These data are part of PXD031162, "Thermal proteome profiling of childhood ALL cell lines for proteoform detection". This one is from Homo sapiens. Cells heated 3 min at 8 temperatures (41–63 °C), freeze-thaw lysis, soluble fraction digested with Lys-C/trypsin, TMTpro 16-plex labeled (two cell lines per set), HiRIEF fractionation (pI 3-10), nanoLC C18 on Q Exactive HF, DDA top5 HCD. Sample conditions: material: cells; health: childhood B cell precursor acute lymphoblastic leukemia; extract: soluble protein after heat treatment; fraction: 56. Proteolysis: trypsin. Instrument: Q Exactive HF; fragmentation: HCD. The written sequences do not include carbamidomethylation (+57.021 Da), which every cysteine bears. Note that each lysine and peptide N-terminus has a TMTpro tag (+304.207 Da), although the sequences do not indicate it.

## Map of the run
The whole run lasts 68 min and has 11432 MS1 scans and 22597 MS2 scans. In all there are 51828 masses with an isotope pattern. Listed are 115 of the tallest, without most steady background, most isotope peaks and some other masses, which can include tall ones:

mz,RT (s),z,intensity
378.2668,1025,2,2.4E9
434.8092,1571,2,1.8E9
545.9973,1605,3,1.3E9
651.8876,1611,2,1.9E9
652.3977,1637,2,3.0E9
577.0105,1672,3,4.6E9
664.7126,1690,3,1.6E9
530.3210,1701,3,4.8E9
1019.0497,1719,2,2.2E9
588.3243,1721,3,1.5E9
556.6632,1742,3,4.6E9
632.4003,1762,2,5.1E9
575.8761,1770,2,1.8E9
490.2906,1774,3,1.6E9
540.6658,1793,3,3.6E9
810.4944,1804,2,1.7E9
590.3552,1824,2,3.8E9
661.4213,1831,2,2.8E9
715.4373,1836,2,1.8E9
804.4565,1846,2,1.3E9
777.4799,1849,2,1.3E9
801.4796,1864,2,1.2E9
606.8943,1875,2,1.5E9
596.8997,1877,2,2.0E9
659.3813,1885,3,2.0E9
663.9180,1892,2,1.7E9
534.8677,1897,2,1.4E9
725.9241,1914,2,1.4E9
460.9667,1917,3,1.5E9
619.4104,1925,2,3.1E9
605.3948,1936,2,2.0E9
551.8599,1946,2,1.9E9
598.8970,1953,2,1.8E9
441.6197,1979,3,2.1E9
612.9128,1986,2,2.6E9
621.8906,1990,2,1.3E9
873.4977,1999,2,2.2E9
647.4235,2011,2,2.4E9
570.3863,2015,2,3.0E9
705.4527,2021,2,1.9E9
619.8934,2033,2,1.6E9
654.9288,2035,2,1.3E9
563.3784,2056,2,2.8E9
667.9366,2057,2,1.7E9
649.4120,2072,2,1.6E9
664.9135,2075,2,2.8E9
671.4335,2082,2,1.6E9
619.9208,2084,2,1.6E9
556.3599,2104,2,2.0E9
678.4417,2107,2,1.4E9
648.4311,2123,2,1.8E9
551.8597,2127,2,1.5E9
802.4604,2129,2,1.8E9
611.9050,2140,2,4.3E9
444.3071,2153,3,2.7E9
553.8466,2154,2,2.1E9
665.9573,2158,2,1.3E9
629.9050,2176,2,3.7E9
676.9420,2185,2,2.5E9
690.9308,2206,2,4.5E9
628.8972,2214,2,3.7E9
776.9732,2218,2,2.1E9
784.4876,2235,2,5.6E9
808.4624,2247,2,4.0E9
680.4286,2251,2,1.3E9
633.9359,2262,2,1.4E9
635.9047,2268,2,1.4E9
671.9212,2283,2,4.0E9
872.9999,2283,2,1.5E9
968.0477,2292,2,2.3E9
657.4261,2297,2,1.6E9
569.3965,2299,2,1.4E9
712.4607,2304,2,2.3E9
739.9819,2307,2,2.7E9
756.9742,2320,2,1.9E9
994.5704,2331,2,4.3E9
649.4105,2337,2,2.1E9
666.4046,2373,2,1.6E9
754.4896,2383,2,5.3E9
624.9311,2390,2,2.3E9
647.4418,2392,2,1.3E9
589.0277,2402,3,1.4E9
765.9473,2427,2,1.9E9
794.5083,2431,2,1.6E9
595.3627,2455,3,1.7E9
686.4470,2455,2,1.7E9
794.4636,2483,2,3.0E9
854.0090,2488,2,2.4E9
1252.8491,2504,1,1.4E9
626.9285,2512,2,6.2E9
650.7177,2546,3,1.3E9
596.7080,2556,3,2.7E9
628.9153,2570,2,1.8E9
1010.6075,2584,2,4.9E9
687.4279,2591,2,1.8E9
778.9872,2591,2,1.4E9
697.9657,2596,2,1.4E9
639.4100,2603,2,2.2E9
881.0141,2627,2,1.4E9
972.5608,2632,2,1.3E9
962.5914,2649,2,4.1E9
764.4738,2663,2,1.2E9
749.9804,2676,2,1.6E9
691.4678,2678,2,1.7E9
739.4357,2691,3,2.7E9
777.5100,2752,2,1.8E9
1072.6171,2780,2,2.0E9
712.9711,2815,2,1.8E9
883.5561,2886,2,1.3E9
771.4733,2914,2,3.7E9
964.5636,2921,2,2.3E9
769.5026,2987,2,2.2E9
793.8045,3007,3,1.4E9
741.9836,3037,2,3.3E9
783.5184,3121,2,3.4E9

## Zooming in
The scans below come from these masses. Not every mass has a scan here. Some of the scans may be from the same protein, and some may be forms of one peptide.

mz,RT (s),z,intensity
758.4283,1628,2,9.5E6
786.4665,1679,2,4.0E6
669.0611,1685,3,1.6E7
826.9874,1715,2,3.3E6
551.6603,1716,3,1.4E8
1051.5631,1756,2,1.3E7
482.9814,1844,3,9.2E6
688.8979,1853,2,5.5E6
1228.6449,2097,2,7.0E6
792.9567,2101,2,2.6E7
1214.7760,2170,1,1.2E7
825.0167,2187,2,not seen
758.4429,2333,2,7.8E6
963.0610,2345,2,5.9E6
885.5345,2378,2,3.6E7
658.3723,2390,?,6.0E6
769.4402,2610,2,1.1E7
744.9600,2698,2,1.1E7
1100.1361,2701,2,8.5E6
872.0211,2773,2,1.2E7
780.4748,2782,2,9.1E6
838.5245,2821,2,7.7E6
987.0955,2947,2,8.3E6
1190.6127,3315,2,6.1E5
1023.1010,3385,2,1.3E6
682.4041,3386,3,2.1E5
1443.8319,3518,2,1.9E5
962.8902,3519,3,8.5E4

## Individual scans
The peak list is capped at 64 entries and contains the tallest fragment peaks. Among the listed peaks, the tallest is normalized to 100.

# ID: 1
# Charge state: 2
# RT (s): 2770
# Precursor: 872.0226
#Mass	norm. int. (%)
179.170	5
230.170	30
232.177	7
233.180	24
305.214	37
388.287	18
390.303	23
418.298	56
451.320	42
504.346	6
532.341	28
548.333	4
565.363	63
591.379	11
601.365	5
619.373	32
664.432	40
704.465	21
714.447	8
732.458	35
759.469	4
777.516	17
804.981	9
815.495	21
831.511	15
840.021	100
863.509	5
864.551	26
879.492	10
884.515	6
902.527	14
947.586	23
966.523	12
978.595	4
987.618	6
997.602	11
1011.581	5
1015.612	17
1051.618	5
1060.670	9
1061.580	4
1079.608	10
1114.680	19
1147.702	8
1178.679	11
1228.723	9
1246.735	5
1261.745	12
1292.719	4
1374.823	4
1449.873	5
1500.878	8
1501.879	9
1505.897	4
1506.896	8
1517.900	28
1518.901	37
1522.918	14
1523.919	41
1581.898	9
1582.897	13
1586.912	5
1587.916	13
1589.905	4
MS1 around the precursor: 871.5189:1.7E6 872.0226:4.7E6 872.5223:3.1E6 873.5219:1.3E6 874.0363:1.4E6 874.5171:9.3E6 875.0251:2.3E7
Marked peaks: cleaved tag at 305.214 | a1 at 390.303 | b1 at 418.298 | y1 at 451.320 | a2 at 504.346 | b2 at 532.341 | y2-NH3 at 548.333 | y2 at 565.363 | a3 at 591.379 | b3-H2O at 601.365 | b3 at 619.373 | y3 at 664.432 | a4 at 704.465 | b4-H2O at 714.447 | b4 at 732.458 | y4 at 777.516 | b5-CH4SO at 815.495 | precursor-CH4SO²⁺ at 840.021 | precursor-NH3²⁺ at 863.509 | y5 at 864.551 | b5 at 879.492 | b6-CH4SO at 902.527 | y6-CH4SO at 947.586 | b6 at 966.523 | y6 at 1011.581 | b7-CH4SO at 1015.612 | a7 at 1051.618 | y7-CH4SO at 1060.670 | b7 at 1079.608 | b8-CH4SO at 1114.680 | y8-CH4SO at 1147.702 | b8 at 1178.679 | b9-CH4SO at 1228.723 | y9-CH4SO at 1261.745 | b9 at 1292.719
Sequence: LNSLM[+15.9949]SLVNK 99%

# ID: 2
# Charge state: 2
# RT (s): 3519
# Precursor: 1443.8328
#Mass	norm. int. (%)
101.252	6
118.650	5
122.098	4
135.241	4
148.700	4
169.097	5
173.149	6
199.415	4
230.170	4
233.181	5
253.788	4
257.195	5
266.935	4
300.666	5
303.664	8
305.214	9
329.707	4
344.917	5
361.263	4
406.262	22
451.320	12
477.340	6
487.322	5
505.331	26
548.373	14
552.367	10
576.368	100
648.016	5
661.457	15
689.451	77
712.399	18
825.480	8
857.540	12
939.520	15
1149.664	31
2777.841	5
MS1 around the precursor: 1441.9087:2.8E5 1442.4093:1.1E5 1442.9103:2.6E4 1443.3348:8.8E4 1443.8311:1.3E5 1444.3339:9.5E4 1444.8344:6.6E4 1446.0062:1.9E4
Marked peaks: internal PA at 169.097 | cleaved tag at 305.214 | b1 at 406.262 | y1 at 451.320 | a2 at 477.340 | b2-H2O at 487.322 | b2 at 505.331 | a3 at 548.373 | y2 at 552.367 | b3 at 576.368 | a4 at 661.457 | b4 at 689.451 | y3 at 712.399 | y4 at 825.480 | b6 at 857.540 | y5 at 939.520 | y7 at 1149.664
Sequence: TVAIPALSSGIFQFPLNLCTK with an M+1 precursor 99%

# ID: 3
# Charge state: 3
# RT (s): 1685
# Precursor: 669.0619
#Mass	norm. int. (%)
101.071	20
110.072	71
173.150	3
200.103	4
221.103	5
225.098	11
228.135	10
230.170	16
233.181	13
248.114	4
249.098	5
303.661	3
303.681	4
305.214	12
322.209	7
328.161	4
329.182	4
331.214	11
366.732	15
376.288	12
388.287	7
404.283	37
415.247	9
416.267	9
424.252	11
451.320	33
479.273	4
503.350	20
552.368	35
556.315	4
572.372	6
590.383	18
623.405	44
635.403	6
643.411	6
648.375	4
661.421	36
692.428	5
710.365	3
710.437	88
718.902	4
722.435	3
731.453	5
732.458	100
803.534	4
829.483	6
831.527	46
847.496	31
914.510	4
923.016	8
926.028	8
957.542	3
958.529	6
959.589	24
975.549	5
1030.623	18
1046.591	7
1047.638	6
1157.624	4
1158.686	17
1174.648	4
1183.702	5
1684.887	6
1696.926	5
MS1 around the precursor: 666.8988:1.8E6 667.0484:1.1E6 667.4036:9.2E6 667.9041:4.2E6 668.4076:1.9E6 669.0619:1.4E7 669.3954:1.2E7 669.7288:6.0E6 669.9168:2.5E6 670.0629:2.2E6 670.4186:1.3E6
Marked peaks: immonium Q at 101.071 | immonium H at 110.072 | internal QA at 200.103 | internal HS at 225.098 | internal VQ at 228.135 | cleaved tag at 305.214 | internal QAQ at 328.161 | internal VSAA at 329.182 | a1 at 376.288 | b1 at 404.283 | y5-H2O²⁺ at 415.247 | y5²⁺ at 424.252 | y1 at 451.320 | y6-H2O²⁺ at 479.273 | b2 at 503.350 | y2 at 552.368 | b3-H2O at 572.372 | b3 at 590.383 | y3 at 623.405 | b4-H2O at 643.411 | b10²⁺ at 648.375 | b4 at 661.421 | y4-H2O at 692.428 | y4 at 710.437 | b12-NH3²⁺ at 718.902 | b5 at 732.458 | a6 at 803.534 | y5-H2O at 829.483 | b6 at 831.527 | y5 at 847.496 | y6-H2O at 957.542 | y6-NH3 at 958.529 | b7 at 959.589 | y6 at 975.549 | b8 at 1030.623 | y7 at 1046.591 | y8-NH3 at 1157.624 | b9 at 1158.686 | y8 at 1174.648
Sequence: VVSAAVQAQHSATK 99%

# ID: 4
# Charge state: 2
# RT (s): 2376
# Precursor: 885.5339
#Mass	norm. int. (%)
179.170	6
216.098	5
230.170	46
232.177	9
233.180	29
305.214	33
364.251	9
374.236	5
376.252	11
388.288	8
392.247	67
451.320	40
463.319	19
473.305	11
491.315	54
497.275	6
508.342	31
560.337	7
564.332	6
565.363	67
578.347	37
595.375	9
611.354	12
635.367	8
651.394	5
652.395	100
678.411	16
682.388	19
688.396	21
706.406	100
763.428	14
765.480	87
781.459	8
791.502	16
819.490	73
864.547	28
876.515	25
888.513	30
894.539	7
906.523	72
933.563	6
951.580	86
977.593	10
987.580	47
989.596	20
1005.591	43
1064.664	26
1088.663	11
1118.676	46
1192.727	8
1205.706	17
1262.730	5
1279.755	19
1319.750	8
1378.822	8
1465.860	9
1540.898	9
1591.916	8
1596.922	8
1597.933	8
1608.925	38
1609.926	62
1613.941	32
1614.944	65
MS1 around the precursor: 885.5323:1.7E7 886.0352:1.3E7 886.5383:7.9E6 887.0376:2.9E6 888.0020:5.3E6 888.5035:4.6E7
Marked peaks: internal SQ at 216.098 | cleaved tag at 305.214 | a1 at 364.251 | b1 at 392.247 | y1 at 451.320 | a2 at 463.319 | b2-H2O at 473.305 | b2 at 491.315 | y2 at 508.342 | b3-H2O at 560.337 | y3 at 565.363 | b3 at 578.347 | y4-NH3 at 635.367 | y4 at 652.395 | a4 at 678.411 | b4-H2O at 688.396 | b4 at 706.406 | y5 at 765.480 | b5 at 819.490 | y6 at 864.547 | b6-H2O at 888.513 | b6 at 906.523 | y7-H2O at 933.563 | y7 at 951.580 | a7 at 977.593 | b7-H2O at 987.580 | b7 at 1005.591 | y8 at 1064.664 | b8 at 1118.676 | y9 at 1192.727 | b9 at 1205.706 | b10 at 1262.730 | y10 at 1279.755 | b11 at 1319.750 | y11 at 1378.822
Sequence: SVSQISVLSGGK 99%

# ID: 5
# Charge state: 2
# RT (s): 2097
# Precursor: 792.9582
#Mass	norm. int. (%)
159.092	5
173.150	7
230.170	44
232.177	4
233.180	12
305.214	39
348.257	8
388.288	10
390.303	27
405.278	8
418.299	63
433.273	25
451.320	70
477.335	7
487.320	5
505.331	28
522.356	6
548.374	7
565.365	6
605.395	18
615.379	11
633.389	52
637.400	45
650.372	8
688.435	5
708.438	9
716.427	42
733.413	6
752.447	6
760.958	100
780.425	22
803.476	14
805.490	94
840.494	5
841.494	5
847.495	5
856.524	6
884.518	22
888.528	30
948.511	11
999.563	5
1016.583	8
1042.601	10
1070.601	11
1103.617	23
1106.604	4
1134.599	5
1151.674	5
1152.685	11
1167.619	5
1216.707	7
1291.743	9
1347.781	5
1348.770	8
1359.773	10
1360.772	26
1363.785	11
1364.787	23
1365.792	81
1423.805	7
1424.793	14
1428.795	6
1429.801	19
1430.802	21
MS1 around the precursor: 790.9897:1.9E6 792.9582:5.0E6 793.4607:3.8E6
Marked peaks: immonium W at 159.092 | cleaved tag at 305.214 | a1 at 390.303 | b1 at 418.299 | y1 at 451.320 | a2 at 477.335 | b2-H2O at 487.320 | b2 at 505.331 | a3 at 605.395 | b3-H2O at 615.379 | b3 at 633.389 | y2 at 637.400 | y3 at 708.438 | b4-CH4SO at 716.427 | precursor-CH4SO²⁺ at 760.958 | b4 at 780.425 | y4 at 805.490 | b6-CH4SO at 884.518 | y5-CH4SO at 888.528 | b6 at 948.511 | y6-CH4SO at 1016.583 | b7-CH4SO at 1070.601 | y7-CH4SO at 1103.617 | a7 at 1106.604 | b7 at 1134.599 | y7 at 1167.619
Sequence: LSQM[+15.9949]PAWK 99%

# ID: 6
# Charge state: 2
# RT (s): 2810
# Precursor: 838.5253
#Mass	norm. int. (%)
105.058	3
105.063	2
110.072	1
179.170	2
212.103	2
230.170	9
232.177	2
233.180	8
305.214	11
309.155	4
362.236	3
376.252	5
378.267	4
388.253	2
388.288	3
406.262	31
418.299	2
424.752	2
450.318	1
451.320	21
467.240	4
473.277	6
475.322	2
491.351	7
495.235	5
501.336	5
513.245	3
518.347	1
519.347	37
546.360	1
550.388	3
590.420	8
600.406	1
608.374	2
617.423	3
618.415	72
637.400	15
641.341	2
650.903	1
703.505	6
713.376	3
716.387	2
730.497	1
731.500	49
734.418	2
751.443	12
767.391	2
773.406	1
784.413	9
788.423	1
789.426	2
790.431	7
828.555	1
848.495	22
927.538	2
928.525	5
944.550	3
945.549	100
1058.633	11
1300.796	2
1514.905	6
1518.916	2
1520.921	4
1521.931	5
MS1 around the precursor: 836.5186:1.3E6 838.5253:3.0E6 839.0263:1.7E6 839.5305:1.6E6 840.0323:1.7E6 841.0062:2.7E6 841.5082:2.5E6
Marked peaks: internal PN at 212.103 | cleaved tag at 305.214 | internal PPN at 309.155 | a1 at 378.267 | b1 at 406.262 | y4²⁺ at 424.752 | y1 at 451.320 | y5²⁺ at 473.277 | a2 at 491.351 | internal PPNW at 495.235 | b2-H2O at 501.336 | b2 at 519.347 | a3 at 590.420 | b3-H2O at 600.406 | b3 at 618.415 | y2 at 637.400 | a4 at 703.505 | b4 at 731.500 | y3-NH3 at 734.418 | y3 at 751.443 | b5 at 828.555 | y4 at 848.495 | y5-NH3 at 928.525 | y5 at 945.549 | y6 at 1058.633
Sequence: TIVLPPNWK 99%

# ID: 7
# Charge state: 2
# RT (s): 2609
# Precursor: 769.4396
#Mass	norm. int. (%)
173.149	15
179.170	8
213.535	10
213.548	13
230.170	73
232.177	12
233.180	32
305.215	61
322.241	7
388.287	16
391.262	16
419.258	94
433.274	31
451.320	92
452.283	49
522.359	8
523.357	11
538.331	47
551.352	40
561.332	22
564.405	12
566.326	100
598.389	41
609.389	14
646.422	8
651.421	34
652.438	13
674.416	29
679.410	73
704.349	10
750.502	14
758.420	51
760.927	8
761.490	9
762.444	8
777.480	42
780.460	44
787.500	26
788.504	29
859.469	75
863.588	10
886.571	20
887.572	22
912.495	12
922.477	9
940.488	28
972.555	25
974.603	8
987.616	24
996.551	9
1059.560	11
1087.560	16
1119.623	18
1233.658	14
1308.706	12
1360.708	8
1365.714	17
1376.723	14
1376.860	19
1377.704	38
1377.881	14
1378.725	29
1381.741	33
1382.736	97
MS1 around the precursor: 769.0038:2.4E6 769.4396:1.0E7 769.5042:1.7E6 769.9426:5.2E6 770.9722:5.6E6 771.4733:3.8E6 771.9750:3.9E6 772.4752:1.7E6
Marked peaks: cleaved tag at 305.215 | a1 at 391.262 | b1 at 419.258 | y1 at 451.320 | a2 at 538.331 | b2 at 566.326 | y2 at 598.389 | a3 at 651.421 | b3 at 679.410 | y3 at 758.420 | precursor-NH3²⁺ at 760.927 | b4-H2O at 762.444 | b4 at 780.460 | y4 at 859.469 | a5 at 912.495 | b5-H2O at 922.477 | b5 at 940.488 | y5 at 972.555 | a6 at 1059.560 | b6 at 1087.560 | y6 at 1119.623
Sequence: NFITCFK 99%
Further peaks fit a co-eluting peptide: QQLLVSLK (2+, m/z 769.00): b2 at 561.332 | y2 at 564.405 | b3 at 674.416 | y4 at 750.502 | b4 at 787.500 | y5 at 863.588 | b5 at 886.571

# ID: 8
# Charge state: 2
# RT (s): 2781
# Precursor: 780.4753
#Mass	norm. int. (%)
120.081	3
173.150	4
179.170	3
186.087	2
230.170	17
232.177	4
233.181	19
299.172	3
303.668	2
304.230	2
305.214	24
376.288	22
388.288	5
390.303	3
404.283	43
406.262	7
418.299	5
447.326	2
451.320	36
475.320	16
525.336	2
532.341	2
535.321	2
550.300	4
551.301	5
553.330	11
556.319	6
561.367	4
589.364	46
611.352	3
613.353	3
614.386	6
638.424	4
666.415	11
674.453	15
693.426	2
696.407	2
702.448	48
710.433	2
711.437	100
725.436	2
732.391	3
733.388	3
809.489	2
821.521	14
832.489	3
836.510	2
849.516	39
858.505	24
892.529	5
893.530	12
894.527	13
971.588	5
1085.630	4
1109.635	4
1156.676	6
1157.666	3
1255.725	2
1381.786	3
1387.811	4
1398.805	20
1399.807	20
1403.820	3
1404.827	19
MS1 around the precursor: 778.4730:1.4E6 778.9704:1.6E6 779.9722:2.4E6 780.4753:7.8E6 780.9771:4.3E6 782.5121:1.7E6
Marked peaks: immonium F at 120.081 | internal AN at 186.087 | internal ANL at 299.172 | cleaved tag at 305.214 | a1 at 376.288 | b1 at 404.283 | a2 at 447.326 | y1 at 451.320 | b2 at 475.320 | a3 at 561.367 | b3 at 589.364 | y2 at 614.386 | a4 at 674.453 | y3-H2O at 693.426 | b4 at 702.448 | y3 at 711.437 | a5 at 821.521 | b5-NH3 at 832.489 | b5 at 849.516 | y4 at 858.505 | y5 at 971.588 | y6 at 1085.630 | b7 at 1109.635 | y7 at 1156.676
Sequence: VANLFPYK 50%; or VANIFPYK 50%
These differ only by I and L, which have the same mass.

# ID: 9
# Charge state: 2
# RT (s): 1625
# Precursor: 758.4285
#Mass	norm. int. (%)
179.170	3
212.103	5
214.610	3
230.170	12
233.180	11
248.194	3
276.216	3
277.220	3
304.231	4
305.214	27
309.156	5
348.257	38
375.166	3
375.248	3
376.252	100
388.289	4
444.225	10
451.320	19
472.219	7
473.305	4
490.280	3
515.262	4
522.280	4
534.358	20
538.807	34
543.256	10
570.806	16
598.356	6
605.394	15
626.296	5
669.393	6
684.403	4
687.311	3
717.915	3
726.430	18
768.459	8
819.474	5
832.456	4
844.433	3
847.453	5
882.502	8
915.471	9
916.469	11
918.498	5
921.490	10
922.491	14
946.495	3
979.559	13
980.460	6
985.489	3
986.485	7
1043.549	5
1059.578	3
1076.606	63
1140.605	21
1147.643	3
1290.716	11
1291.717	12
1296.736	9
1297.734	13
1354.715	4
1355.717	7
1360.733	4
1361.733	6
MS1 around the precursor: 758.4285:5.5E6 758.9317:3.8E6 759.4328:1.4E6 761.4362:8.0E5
Marked peaks: cleaved tag at 305.214 | internal PPN at 309.156 | a1 at 348.257 | internal PNY at 375.166 | b1 at 376.252 | y1 at 451.320 | internal PPNY at 472.219 | b2 at 473.305 | y6-CH4SO²⁺ at 490.280 | y6²⁺ at 522.280 | y2-CH4SO at 534.358 | y7-CH4SO²⁺ at 538.807 | internal PPNYA at 543.256 | y7²⁺ at 570.806 | y2 at 598.356 | y3-CH4SO at 605.394 | y3 at 669.393 | b4 at 684.403 | precursor-CH4SO²⁺ at 726.430 | y4-CH4SO at 768.459 | y4 at 832.456 | y5-CH4SO at 882.502 | b6 at 918.498 | y5 at 946.495 | y6-CH4SO at 979.559 | y6 at 1043.549 | y7-CH4SO at 1076.606 | y7 at 1140.605
Sequence: APPNYAM[+15.9949]K 99%

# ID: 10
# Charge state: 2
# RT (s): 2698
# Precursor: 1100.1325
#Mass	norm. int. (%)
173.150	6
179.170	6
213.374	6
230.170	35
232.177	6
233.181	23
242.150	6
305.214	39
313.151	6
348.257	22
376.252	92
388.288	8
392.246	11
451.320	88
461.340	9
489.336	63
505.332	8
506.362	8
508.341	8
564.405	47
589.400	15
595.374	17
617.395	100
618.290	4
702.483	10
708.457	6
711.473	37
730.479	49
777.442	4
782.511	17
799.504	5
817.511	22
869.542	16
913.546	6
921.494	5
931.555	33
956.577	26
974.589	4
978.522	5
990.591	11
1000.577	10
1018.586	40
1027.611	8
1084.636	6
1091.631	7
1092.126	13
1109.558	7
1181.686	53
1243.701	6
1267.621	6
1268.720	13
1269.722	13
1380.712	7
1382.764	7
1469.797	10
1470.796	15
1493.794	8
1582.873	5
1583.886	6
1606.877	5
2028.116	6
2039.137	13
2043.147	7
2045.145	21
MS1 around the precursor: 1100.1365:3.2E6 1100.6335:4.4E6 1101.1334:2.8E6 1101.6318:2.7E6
Marked peaks: internal LQ at 242.150 | cleaved tag at 305.214 | internal SPGA at 313.151 | a1 at 348.257 | b1 at 376.252 | y1 at 451.320 | a2 at 461.340 | b2 at 489.336 | y2 at 564.405 | a3 at 589.400 | b3 at 617.395 | a4 at 702.483 | y3 at 711.473 | b4 at 730.479 | y4 at 782.511 | b5-H2O at 799.504 | b5 at 817.511 | y5 at 869.542 | b6-H2O at 913.546 | b6 at 931.555 | y6 at 956.577 | a7 at 990.591 | b7-H2O at 1000.577 | b7 at 1018.586 | y7 at 1027.611 | y8 at 1084.636 | precursor-NH3²⁺ at 1091.631 | precursor-NH3²⁺ M+1 at 1092.126 | y9 at 1181.686 | b10 at 1243.701 | y10 at 1268.720 | y10 M+1 at 1269.722 | y11 at 1382.764 | y12 at 1469.797 | b13-H2O at 1470.796 | y13 at 1582.873 | y13 M+1 at 1583.886
Sequence: ALQLSNSPGASSAFLK 99%

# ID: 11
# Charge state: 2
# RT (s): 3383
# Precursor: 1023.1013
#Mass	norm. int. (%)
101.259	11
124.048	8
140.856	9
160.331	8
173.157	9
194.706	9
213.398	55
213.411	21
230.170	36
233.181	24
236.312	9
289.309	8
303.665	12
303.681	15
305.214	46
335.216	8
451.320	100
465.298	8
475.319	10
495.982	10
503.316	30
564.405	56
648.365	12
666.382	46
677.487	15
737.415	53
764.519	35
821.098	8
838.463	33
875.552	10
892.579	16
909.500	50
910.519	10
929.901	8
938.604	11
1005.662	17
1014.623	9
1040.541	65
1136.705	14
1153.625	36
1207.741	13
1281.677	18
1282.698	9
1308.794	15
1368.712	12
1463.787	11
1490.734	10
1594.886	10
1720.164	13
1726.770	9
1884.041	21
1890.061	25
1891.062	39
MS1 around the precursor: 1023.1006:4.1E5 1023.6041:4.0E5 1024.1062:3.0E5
Marked peaks: cleaved tag at 305.214 | y1 at 451.320 | a2 at 475.319 | b2 at 503.316 | y2 at 564.405 | b3-H2O at 648.365 | b3 at 666.382 | y3 at 677.487 | b4 at 737.415 | y4 at 764.519 | b5 at 838.463 | y5-NH3 at 875.552 | y5 at 892.579 | b6 at 909.500 | y6 at 1005.662 | b7 at 1040.541 | y7 at 1136.705 | b8 at 1153.625 | y8 at 1207.741 | b9 at 1281.677 | y9 at 1308.794 | b10 at 1368.712 | b11-H2O at 1463.787 | b12 at 1594.886
Sequence: PTYATAMLQSLLK 99%

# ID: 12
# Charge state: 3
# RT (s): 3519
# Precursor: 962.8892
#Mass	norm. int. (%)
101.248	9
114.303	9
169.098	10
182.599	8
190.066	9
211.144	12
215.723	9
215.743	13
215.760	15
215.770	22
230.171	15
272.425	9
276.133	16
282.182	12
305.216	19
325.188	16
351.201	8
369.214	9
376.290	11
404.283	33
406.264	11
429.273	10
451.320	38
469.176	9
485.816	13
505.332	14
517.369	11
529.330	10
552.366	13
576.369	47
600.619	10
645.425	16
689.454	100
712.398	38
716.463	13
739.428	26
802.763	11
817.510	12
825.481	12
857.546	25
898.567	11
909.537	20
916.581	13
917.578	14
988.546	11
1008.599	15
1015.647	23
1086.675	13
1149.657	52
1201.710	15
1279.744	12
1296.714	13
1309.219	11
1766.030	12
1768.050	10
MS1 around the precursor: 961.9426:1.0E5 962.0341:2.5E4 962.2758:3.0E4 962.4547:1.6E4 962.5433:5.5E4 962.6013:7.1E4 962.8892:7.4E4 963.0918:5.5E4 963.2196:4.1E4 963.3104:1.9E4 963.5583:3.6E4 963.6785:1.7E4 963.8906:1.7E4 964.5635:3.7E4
Marked peaks: internal AIP at 282.182 | cleaved tag at 305.216 | internal PLN at 325.188 | internal PALS at 369.214 | b1 at 406.264 | y1 at 451.320 | b2 at 505.332 | y2 at 552.366 | b3 at 576.369 | b4 at 689.454 | y3 at 712.398 | y4 at 825.481 | b6 at 857.546 | y7 at 1149.657 | b10 at 1201.710 | y8 at 1296.714
Sequence: TVAIPALSSGIFQFPLNLCTK with an M+1 precursor 99%

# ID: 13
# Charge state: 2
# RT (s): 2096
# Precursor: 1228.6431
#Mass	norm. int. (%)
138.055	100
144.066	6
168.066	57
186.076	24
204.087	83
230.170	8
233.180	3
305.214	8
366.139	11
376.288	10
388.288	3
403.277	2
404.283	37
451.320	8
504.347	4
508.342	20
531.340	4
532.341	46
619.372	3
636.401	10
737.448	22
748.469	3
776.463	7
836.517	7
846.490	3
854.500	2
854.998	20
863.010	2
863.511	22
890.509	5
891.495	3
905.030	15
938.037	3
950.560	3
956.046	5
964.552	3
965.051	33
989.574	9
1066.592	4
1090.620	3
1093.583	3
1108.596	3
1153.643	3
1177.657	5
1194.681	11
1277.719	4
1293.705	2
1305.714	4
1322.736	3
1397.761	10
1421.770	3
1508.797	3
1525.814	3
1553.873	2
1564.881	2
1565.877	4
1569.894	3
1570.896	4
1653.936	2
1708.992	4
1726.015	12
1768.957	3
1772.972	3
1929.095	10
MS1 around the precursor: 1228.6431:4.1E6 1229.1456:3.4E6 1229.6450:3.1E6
Marked peaks: ox HexNAc fragment at 138.055 | ox HexNAc fragment at 144.066 | ox HexNAc-2H2O at 168.066 | ox HexNAc-H2O at 186.076 | ox HexNAc at 204.087 | cleaved tag at 305.214 | ox HexHexNAc at 366.139 | a1 at 376.288 | b1 at 404.283 | y1 at 451.320 | a2 at 504.347 | y2 at 508.342 | b2 at 532.341 | y3-NH3 at 619.372 | y3 at 636.401 | y4 at 737.448 | a4 at 748.469 | b4 at 776.463 | y5 at 836.517 | Y0²⁺ at 863.511 | b5 at 890.509 | y6 at 950.560 | Y1²⁺ at 965.051 | b6 at 989.574 | Y2²⁺ at 1066.592 | b7 at 1090.620 | y8-NH3 at 1177.657 | y8 at 1194.681 | y9-NH3 at 1305.714 | y9 at 1322.736 | Y0 at 1726.015 | Y1 at 1929.095
Sequence: VQPFN[+730.2644]VTQGK 90%

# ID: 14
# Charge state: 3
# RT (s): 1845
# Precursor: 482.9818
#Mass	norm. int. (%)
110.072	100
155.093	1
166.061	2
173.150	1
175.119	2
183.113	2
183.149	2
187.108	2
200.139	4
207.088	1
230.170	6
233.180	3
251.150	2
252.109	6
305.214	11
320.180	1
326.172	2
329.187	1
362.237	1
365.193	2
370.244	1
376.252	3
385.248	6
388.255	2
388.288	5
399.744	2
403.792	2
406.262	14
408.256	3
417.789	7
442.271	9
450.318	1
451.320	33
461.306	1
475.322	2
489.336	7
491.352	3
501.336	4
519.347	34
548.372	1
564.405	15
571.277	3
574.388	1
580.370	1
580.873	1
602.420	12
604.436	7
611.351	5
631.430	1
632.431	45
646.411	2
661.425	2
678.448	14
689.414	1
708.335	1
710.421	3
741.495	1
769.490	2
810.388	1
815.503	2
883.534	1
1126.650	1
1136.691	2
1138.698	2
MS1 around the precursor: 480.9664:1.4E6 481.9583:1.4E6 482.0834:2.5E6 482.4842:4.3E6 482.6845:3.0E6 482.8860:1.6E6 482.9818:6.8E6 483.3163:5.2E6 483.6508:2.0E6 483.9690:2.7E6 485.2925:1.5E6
Marked peaks: immonium H at 110.072 | internal LH at 251.150 | internal HN at 252.109 | cleaved tag at 305.214 | internal LHN at 365.193 | b4²⁺ at 385.248 | y4-NH3²⁺ at 399.744 | b1 at 406.262 | y4²⁺ at 408.256 | b5²⁺ at 442.271 | y1 at 451.320 | a2 at 491.352 | b2-H2O at 501.336 | b2 at 519.347 | y2 at 564.405 | a3 at 604.436 | b3 at 632.431 | y3-NH3 at 661.425 | y3 at 678.448 | a4 at 741.495 | b4 at 769.490 | y4 at 815.503 | b5 at 883.534
Sequence: TLLHNIK 99%

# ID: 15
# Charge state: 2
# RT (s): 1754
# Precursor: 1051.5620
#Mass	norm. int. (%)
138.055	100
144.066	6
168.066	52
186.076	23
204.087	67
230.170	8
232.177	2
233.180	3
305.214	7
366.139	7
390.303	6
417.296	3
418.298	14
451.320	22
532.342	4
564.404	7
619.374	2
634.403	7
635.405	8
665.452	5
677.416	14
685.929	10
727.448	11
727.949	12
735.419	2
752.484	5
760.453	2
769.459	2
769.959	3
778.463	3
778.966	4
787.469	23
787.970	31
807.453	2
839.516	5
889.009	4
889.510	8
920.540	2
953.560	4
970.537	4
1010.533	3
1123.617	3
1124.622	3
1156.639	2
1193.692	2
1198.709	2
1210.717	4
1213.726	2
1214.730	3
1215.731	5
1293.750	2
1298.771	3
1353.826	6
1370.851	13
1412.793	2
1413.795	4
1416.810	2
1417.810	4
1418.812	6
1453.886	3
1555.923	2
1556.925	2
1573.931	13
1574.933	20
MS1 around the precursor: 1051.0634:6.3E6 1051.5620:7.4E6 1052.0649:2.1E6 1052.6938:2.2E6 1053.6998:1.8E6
Marked peaks: ox HexNAc fragment at 138.055 | ox HexNAc fragment at 144.066 | ox HexNAc-2H2O at 168.066 | ox HexNAc-H2O at 186.076 | ox HexNAc at 204.087 | cleaved tag at 305.214 | ox HexHexNAc at 366.139 | a1 at 390.303 | b1 at 418.298 | y1 at 451.320 | b2 at 532.342 | y2 at 564.404 | b3 at 619.374 | y3 at 665.452 | Y0²⁺ at 685.929 | y4 at 752.484 | Y1²⁺ at 787.469 | Y1²⁺ M+1 at 787.970 | b5 at 807.453 | y5 at 839.516 | Y2²⁺ at 889.009 | Y2²⁺ M+1 at 889.510 | b6 at 920.540 | y6 at 953.560 | Y0 at 1370.851 | Y1 at 1573.931 | Y1 M+1 at 1574.933
Sequence: LN[+730.2644]SSTIK with an M+1 precursor 90%

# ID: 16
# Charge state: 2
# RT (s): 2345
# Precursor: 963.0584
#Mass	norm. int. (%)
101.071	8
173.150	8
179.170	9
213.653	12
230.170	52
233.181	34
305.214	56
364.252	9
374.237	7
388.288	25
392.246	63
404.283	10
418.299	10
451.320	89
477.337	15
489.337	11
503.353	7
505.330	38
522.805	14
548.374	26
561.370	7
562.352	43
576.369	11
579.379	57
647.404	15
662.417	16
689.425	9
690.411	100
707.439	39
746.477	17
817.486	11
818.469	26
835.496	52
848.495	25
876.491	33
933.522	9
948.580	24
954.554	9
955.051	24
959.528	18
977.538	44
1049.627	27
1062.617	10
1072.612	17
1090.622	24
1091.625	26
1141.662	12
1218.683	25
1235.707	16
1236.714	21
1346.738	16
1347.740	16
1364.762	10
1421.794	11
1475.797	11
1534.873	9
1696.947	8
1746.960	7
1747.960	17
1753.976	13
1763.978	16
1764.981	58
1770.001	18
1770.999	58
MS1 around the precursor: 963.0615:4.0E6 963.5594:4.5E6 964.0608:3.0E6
Marked peaks: immonium Q at 101.071 | cleaved tag at 305.214 | a1 at 364.252 | b1 at 392.246 | y1 at 451.320 | a2 at 477.337 | b2 at 505.330 | y2-H2O at 561.370 | b3 at 562.352 | y2 at 579.379 | a4 at 662.417 | y3-H2O at 689.425 | b4 at 690.411 | y3 at 707.439 | y4-H2O at 817.486 | y4-NH3 at 818.469 | y4 at 835.496 | a5 at 848.495 | b5 at 876.491 | y5 at 948.580 | precursor-NH3²⁺ at 954.554 | b6-H2O at 959.528 | b6 at 977.538 | y6 at 1049.627 | b7-H2O at 1072.612 | b7 at 1090.622 | b7 M+1 at 1091.625 | b8 at 1218.683 | y7 at 1235.707 | y7 M+1 at 1236.714 | b9 at 1346.738 | b9 M+1 at 1347.740
Sequence: SLGQWTIQQQK 99%

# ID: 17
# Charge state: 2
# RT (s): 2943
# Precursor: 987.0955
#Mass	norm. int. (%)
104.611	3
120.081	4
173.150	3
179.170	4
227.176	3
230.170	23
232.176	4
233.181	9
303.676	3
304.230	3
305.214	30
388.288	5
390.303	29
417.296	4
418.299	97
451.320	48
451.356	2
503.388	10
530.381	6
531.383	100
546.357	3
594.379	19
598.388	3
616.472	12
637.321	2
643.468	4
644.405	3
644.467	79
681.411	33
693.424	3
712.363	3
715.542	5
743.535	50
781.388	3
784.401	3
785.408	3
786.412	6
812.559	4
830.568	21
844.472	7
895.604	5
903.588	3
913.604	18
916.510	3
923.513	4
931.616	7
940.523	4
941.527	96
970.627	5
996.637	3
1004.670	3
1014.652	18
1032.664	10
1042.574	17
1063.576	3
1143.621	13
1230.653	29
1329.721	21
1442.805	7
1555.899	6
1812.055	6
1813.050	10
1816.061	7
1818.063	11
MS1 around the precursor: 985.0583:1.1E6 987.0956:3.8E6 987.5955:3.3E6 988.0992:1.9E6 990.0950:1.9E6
Marked peaks: internal LI at 227.176 | cleaved tag at 305.214 | a1 at 390.303 | b1 at 418.299 | y1 at 451.320 | a2 at 503.388 | b2 at 531.383 | y2 at 594.379 | a3 at 616.472 | b3 at 644.467 | y3 at 681.411 | a4 at 715.542 | b4 at 743.535 | b5-H2O at 812.559 | b5 at 830.568 | y4 at 844.472 | b6-H2O at 913.604 | y5-H2O at 923.513 | b6 at 931.616 | y5 at 941.527 | a7 at 1004.670 | b7-H2O at 1014.652 | b7 at 1032.664 | y6 at 1042.574 | y7 at 1143.621 | y8 at 1230.653 | y9 at 1329.721 | y10 at 1442.805 | y11 at 1555.899
Sequence: LLIVSTTPYSE[+14.0157]K 90%

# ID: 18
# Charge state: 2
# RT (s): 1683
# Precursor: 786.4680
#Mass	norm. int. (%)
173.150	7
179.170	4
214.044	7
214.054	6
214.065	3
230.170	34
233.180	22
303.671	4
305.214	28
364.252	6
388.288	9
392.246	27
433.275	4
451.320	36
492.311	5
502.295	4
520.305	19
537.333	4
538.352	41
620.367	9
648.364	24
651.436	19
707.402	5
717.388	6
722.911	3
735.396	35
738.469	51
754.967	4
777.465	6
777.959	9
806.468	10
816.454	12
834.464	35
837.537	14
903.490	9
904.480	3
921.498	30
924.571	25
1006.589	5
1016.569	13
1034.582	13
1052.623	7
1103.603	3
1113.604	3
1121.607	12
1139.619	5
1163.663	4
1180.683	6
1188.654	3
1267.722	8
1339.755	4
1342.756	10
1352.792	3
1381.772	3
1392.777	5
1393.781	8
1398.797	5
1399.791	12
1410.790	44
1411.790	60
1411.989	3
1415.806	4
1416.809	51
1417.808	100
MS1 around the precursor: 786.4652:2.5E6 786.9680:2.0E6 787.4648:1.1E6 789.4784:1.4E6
Marked peaks: cleaved tag at 305.214 | a1 at 364.252 | b1 at 392.246 | y1 at 451.320 | a2 at 492.311 | b2-H2O at 502.295 | b2 at 520.305 | y2 at 538.352 | a3 at 620.367 | b3 at 648.364 | y3 at 651.436 | a4 at 707.402 | b4-H2O at 717.388 | b4 at 735.396 | y4 at 738.469 | precursor-H2O²⁺ at 777.465 | precursor-NH3²⁺ at 777.959 | a5 at 806.468 | b5-H2O at 816.454 | b5 at 834.464 | y5 at 837.537 | b6-H2O at 903.490 | b6 at 921.498 | y6 at 924.571 | a7 at 1006.589 | b7-H2O at 1016.569 | b7 at 1034.582 | y7 at 1052.623 | b8-H2O at 1103.603 | b8 at 1121.607 | y8-NH3 at 1163.663 | y8 at 1180.683
Sequence: SQQSVSLSK 99%

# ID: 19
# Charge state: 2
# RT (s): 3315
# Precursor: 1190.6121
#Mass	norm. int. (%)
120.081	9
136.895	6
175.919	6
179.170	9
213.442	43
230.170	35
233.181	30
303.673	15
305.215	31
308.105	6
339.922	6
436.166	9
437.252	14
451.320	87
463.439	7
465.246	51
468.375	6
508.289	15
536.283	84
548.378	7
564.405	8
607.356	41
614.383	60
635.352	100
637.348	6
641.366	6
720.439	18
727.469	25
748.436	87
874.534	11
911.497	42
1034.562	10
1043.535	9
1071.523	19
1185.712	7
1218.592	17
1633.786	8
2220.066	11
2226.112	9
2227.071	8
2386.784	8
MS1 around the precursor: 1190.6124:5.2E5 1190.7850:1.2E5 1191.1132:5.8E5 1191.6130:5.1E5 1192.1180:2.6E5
Marked peaks: immonium F at 120.081 | cleaved tag at 305.215 | internal CF at 308.105 | internal CFQ at 436.166 | a1 at 437.252 | y1 at 451.320 | b1 at 465.246 | a2 at 508.289 | b2 at 536.283 | a3 at 607.356 | y2 at 614.383 | b3 at 635.352 | a4 at 720.439 | y3 at 727.469 | b4 at 748.436 | y4 at 874.534 | b5 at 911.497 | y5 at 1034.562 | a6 at 1043.535 | b6 at 1071.523 | b7 at 1218.592
Sequence: CAVLYCFQCFLYK 99%

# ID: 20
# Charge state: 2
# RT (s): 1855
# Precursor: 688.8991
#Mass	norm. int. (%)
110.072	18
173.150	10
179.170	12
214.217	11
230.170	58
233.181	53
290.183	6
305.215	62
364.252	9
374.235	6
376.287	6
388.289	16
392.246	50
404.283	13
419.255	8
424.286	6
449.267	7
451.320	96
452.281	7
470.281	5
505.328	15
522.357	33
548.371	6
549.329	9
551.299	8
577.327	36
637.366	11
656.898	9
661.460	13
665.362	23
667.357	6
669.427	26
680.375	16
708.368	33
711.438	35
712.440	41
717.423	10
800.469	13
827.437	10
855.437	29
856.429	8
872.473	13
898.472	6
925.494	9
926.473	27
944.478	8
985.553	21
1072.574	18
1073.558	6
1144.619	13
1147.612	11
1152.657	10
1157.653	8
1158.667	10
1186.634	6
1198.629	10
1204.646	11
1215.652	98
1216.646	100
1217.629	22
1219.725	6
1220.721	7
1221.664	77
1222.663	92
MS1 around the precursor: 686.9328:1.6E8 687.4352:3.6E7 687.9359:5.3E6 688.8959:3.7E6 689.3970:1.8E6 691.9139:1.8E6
Marked peaks: cleaved tag at 305.215 | a1 at 364.252 | b1 at 392.246 | b2 at 449.267 | y1 at 451.320 | y2-NH3 at 505.328 | y2 at 522.357 | a3 at 549.329 | b3 at 577.327 | y3 at 669.427 | a4 at 680.375 | b4 at 708.368 | y4 at 800.469 | a5 at 827.437 | b5 at 855.437 | b6 at 926.473 | y6 at 985.553
Sequence: SGQMFAK 99%

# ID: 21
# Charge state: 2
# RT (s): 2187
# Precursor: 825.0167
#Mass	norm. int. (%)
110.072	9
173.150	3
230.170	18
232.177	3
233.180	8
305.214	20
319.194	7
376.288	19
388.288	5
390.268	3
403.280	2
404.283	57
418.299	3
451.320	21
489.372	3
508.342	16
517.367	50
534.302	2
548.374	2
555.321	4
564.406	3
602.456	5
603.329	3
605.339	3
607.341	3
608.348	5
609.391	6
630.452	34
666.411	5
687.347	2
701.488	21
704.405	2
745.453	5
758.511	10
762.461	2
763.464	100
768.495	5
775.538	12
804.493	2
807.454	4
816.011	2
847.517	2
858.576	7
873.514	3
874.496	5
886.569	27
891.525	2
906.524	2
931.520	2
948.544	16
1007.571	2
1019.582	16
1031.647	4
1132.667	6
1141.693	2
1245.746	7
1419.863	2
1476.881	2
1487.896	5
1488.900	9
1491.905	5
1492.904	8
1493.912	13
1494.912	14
Marked peaks: cleaved tag at 305.214 | a1 at 376.288 | b1 at 404.283 | y1 at 451.320 | a2 at 489.372 | y2 at 508.342 | b2 at 517.367 | a3 at 602.456 | y3 at 609.391 | b3 at 630.452 | y4 at 666.411 | b4 at 701.488 | y5-H2O at 745.453 | b5 at 758.511 | y5 at 763.464 | precursor-H2O²⁺ at 816.011 | a6 at 858.576 | y6-H2O at 873.514 | y6-NH3 at 874.496 | b6 at 886.569 | y6 at 891.525 | y7-NH3 at 931.520 | y7 at 948.544 | y8 at 1019.582 | y9 at 1132.667 | b9 at 1141.693 | y10 at 1245.746
Sequence: VLIAGQPGTGK 99%

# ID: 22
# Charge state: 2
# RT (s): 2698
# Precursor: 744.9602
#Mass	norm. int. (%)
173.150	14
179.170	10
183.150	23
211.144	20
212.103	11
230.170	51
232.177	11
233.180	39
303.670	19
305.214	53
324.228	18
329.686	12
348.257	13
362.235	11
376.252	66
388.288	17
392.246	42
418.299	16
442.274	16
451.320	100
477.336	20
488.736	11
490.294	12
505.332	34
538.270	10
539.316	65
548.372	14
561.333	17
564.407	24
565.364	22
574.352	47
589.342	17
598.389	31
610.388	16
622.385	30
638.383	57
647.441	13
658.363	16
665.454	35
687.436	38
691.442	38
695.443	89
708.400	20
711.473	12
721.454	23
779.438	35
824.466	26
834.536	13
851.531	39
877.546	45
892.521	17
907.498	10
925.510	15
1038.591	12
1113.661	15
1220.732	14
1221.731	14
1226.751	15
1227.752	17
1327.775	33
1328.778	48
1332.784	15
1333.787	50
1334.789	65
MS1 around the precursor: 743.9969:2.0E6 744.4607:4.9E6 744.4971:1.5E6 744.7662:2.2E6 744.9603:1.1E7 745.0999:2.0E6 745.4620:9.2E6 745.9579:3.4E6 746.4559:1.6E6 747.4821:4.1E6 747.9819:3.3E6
Marked peaks: cleaved tag at 305.214 | a1 at 348.257 | b1 at 376.252 | y1 at 451.320 | b2 at 539.316 | y2 at 564.407 | a3 at 610.388 | b3 at 638.383 | y3-H2O at 647.441 | y3 at 665.454 | b4 at 824.466 | y4 at 851.531 | b5-H2O at 907.498 | b5 at 925.510 | b6 at 1038.591 | y6 at 1113.661
Sequence: AYVWTLK 99%

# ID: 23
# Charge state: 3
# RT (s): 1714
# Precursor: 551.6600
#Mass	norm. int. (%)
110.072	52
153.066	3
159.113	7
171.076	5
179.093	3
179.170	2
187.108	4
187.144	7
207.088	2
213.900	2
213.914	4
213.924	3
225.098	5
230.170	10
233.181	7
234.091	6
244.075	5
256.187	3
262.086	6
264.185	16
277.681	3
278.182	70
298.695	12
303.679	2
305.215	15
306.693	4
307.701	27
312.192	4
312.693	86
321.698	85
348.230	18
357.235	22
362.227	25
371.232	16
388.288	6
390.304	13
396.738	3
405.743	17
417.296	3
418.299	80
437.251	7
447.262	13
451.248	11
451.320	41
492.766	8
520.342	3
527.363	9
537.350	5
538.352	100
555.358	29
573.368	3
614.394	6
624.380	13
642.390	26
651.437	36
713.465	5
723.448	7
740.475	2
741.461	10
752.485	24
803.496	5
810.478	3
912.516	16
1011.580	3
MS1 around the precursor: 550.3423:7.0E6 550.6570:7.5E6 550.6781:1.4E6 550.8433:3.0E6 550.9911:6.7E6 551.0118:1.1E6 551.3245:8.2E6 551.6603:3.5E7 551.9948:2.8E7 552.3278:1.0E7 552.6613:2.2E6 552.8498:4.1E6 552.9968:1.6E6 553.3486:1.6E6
Marked peaks: immonium H at 110.072 | internal SV-CO at 159.113 | internal SV at 187.108 | internal HS-H2O at 207.088 | internal HS at 225.098 | internal CT-CO at 234.091 | internal CT-H2O at 244.075 | internal CT at 262.086 | b2²⁺ at 278.182 | cleaved tag at 305.215 | b3-H2O²⁺ at 312.693 | b3²⁺ at 321.698 | b4-H2O²⁺ at 362.227 | b4²⁺ at 371.232 | a1 at 390.304 | b1 at 418.299 | b5²⁺ at 451.248 | y1 at 451.320 | b6-H2O²⁺ at 492.766 | y2-H2O at 520.342 | a2 at 527.363 | b2-H2O at 537.350 | y2 at 538.352 | b2 at 555.358 | a3 at 614.394 | b3-H2O at 624.380 | b3 at 642.390 | y3 at 651.437 | a4 at 713.465 | b4-H2O at 723.448 | b4 at 741.461 | y4 at 752.485 | y5 at 912.516 | y6 at 1011.580
Sequence: LHSVCTLSK 99%

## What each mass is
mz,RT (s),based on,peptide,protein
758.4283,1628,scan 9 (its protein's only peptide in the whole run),APPNYAM[+15.9949]K,RTF1 (rests on one peptide)
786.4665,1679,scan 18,SQQSVSLSK,AKAP13
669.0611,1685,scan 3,VVSAAVQAQHSATK,RAB3GAP2
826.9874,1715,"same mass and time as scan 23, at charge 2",LHSVCTLSK,UMPS
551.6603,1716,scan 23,LHSVCTLSK,UMPS
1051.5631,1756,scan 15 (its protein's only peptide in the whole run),LN[+730.2644]SSTIK with an M+1 precursor,LAMP2 (rests on one peptide)
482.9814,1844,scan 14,TLLHNIK,MYO6
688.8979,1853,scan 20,SGQMFAK,AKAP13
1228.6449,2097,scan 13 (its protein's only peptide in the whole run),VQPFN[+730.2644]VTQGK,LAMP2 (rests on one peptide)
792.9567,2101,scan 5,LSQM[+15.9949]PAWK,PPP1R18
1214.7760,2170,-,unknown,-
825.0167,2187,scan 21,VLIAGQPGTGK,RUVBL2
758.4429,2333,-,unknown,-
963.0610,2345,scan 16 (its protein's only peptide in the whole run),SLGQWTIQQQK,PARP9 (rests on one peptide)
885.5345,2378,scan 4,SVSQISVLSGGK,ARPC1B
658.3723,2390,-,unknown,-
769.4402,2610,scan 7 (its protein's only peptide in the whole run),NFITCFK,C8orf82 (rests on one peptide)
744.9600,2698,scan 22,AYVWTLK,ARPC1B
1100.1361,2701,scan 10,ALQLSNSPGASSAFLK,AKAP13
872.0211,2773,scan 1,LNSLM[+15.9949]SLVNK,PSMD12
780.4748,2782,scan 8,VANLFPYK (I or L uncertain),PPA1 (or a close relative)
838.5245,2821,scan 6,TIVLPPNWK,SETD2
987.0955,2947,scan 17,LLIVSTTPYSE[+14.0157]K,RUVBL2
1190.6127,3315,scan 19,CAVLYCFQCFLYK,USO1
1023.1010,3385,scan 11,PTYATAMLQSLLK,MYO6
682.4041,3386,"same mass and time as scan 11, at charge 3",PTYATAMLQSLLK,MYO6
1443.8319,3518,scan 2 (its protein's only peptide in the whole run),TVAIPALSSGIFQFPLNLCTK with an M+1 precursor,PARP9 (rests on one peptide)
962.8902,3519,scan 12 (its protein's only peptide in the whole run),TVAIPALSSGIFQFPLNLCTK with an M+1 precursor,PARP9 (rests on one peptide)

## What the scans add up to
- Scans 2, 12 and 16: 2 peptides of Protein mono-ADP-ribosyltransferase PARP9 (PARP9, Q8IXQ6). These scans cover residues 233-253 and 622-632 of its 854 residues.
- Scans 4 and 22: 2 peptides of Actin-related protein 2/3 complex subunit 1B (ARPC1B, O15143). These scans cover residues 76-82 and 328-339 of its 372 residues.
- Scans 10, 18 and 20: 3 peptides of A-kinase anchor protein 13 (AKAP13, Q12802). These scans cover residues 977-992, 1895-1903 and 2218-2224 of its 2813 residues.
- Scans 11 and 14: 2 peptides of Unconventional myosin-VI (MYO6, Q9UM54). These scans cover residues 72-78 and 1282-1294 of its 1294 residues.
- Scans 13 and 15: 2 peptides of Lysosome-associated membrane glycoprotein 2 (LAMP2, P13473). These scans cover residues 274-280 and 352-361 of its 410 residues.
- Scans 17 and 21: 2 peptides of RuvB-like 2 (RUVBL2, Q9Y230). These scans cover residues 73-83 and 354-365 of its 463 residues.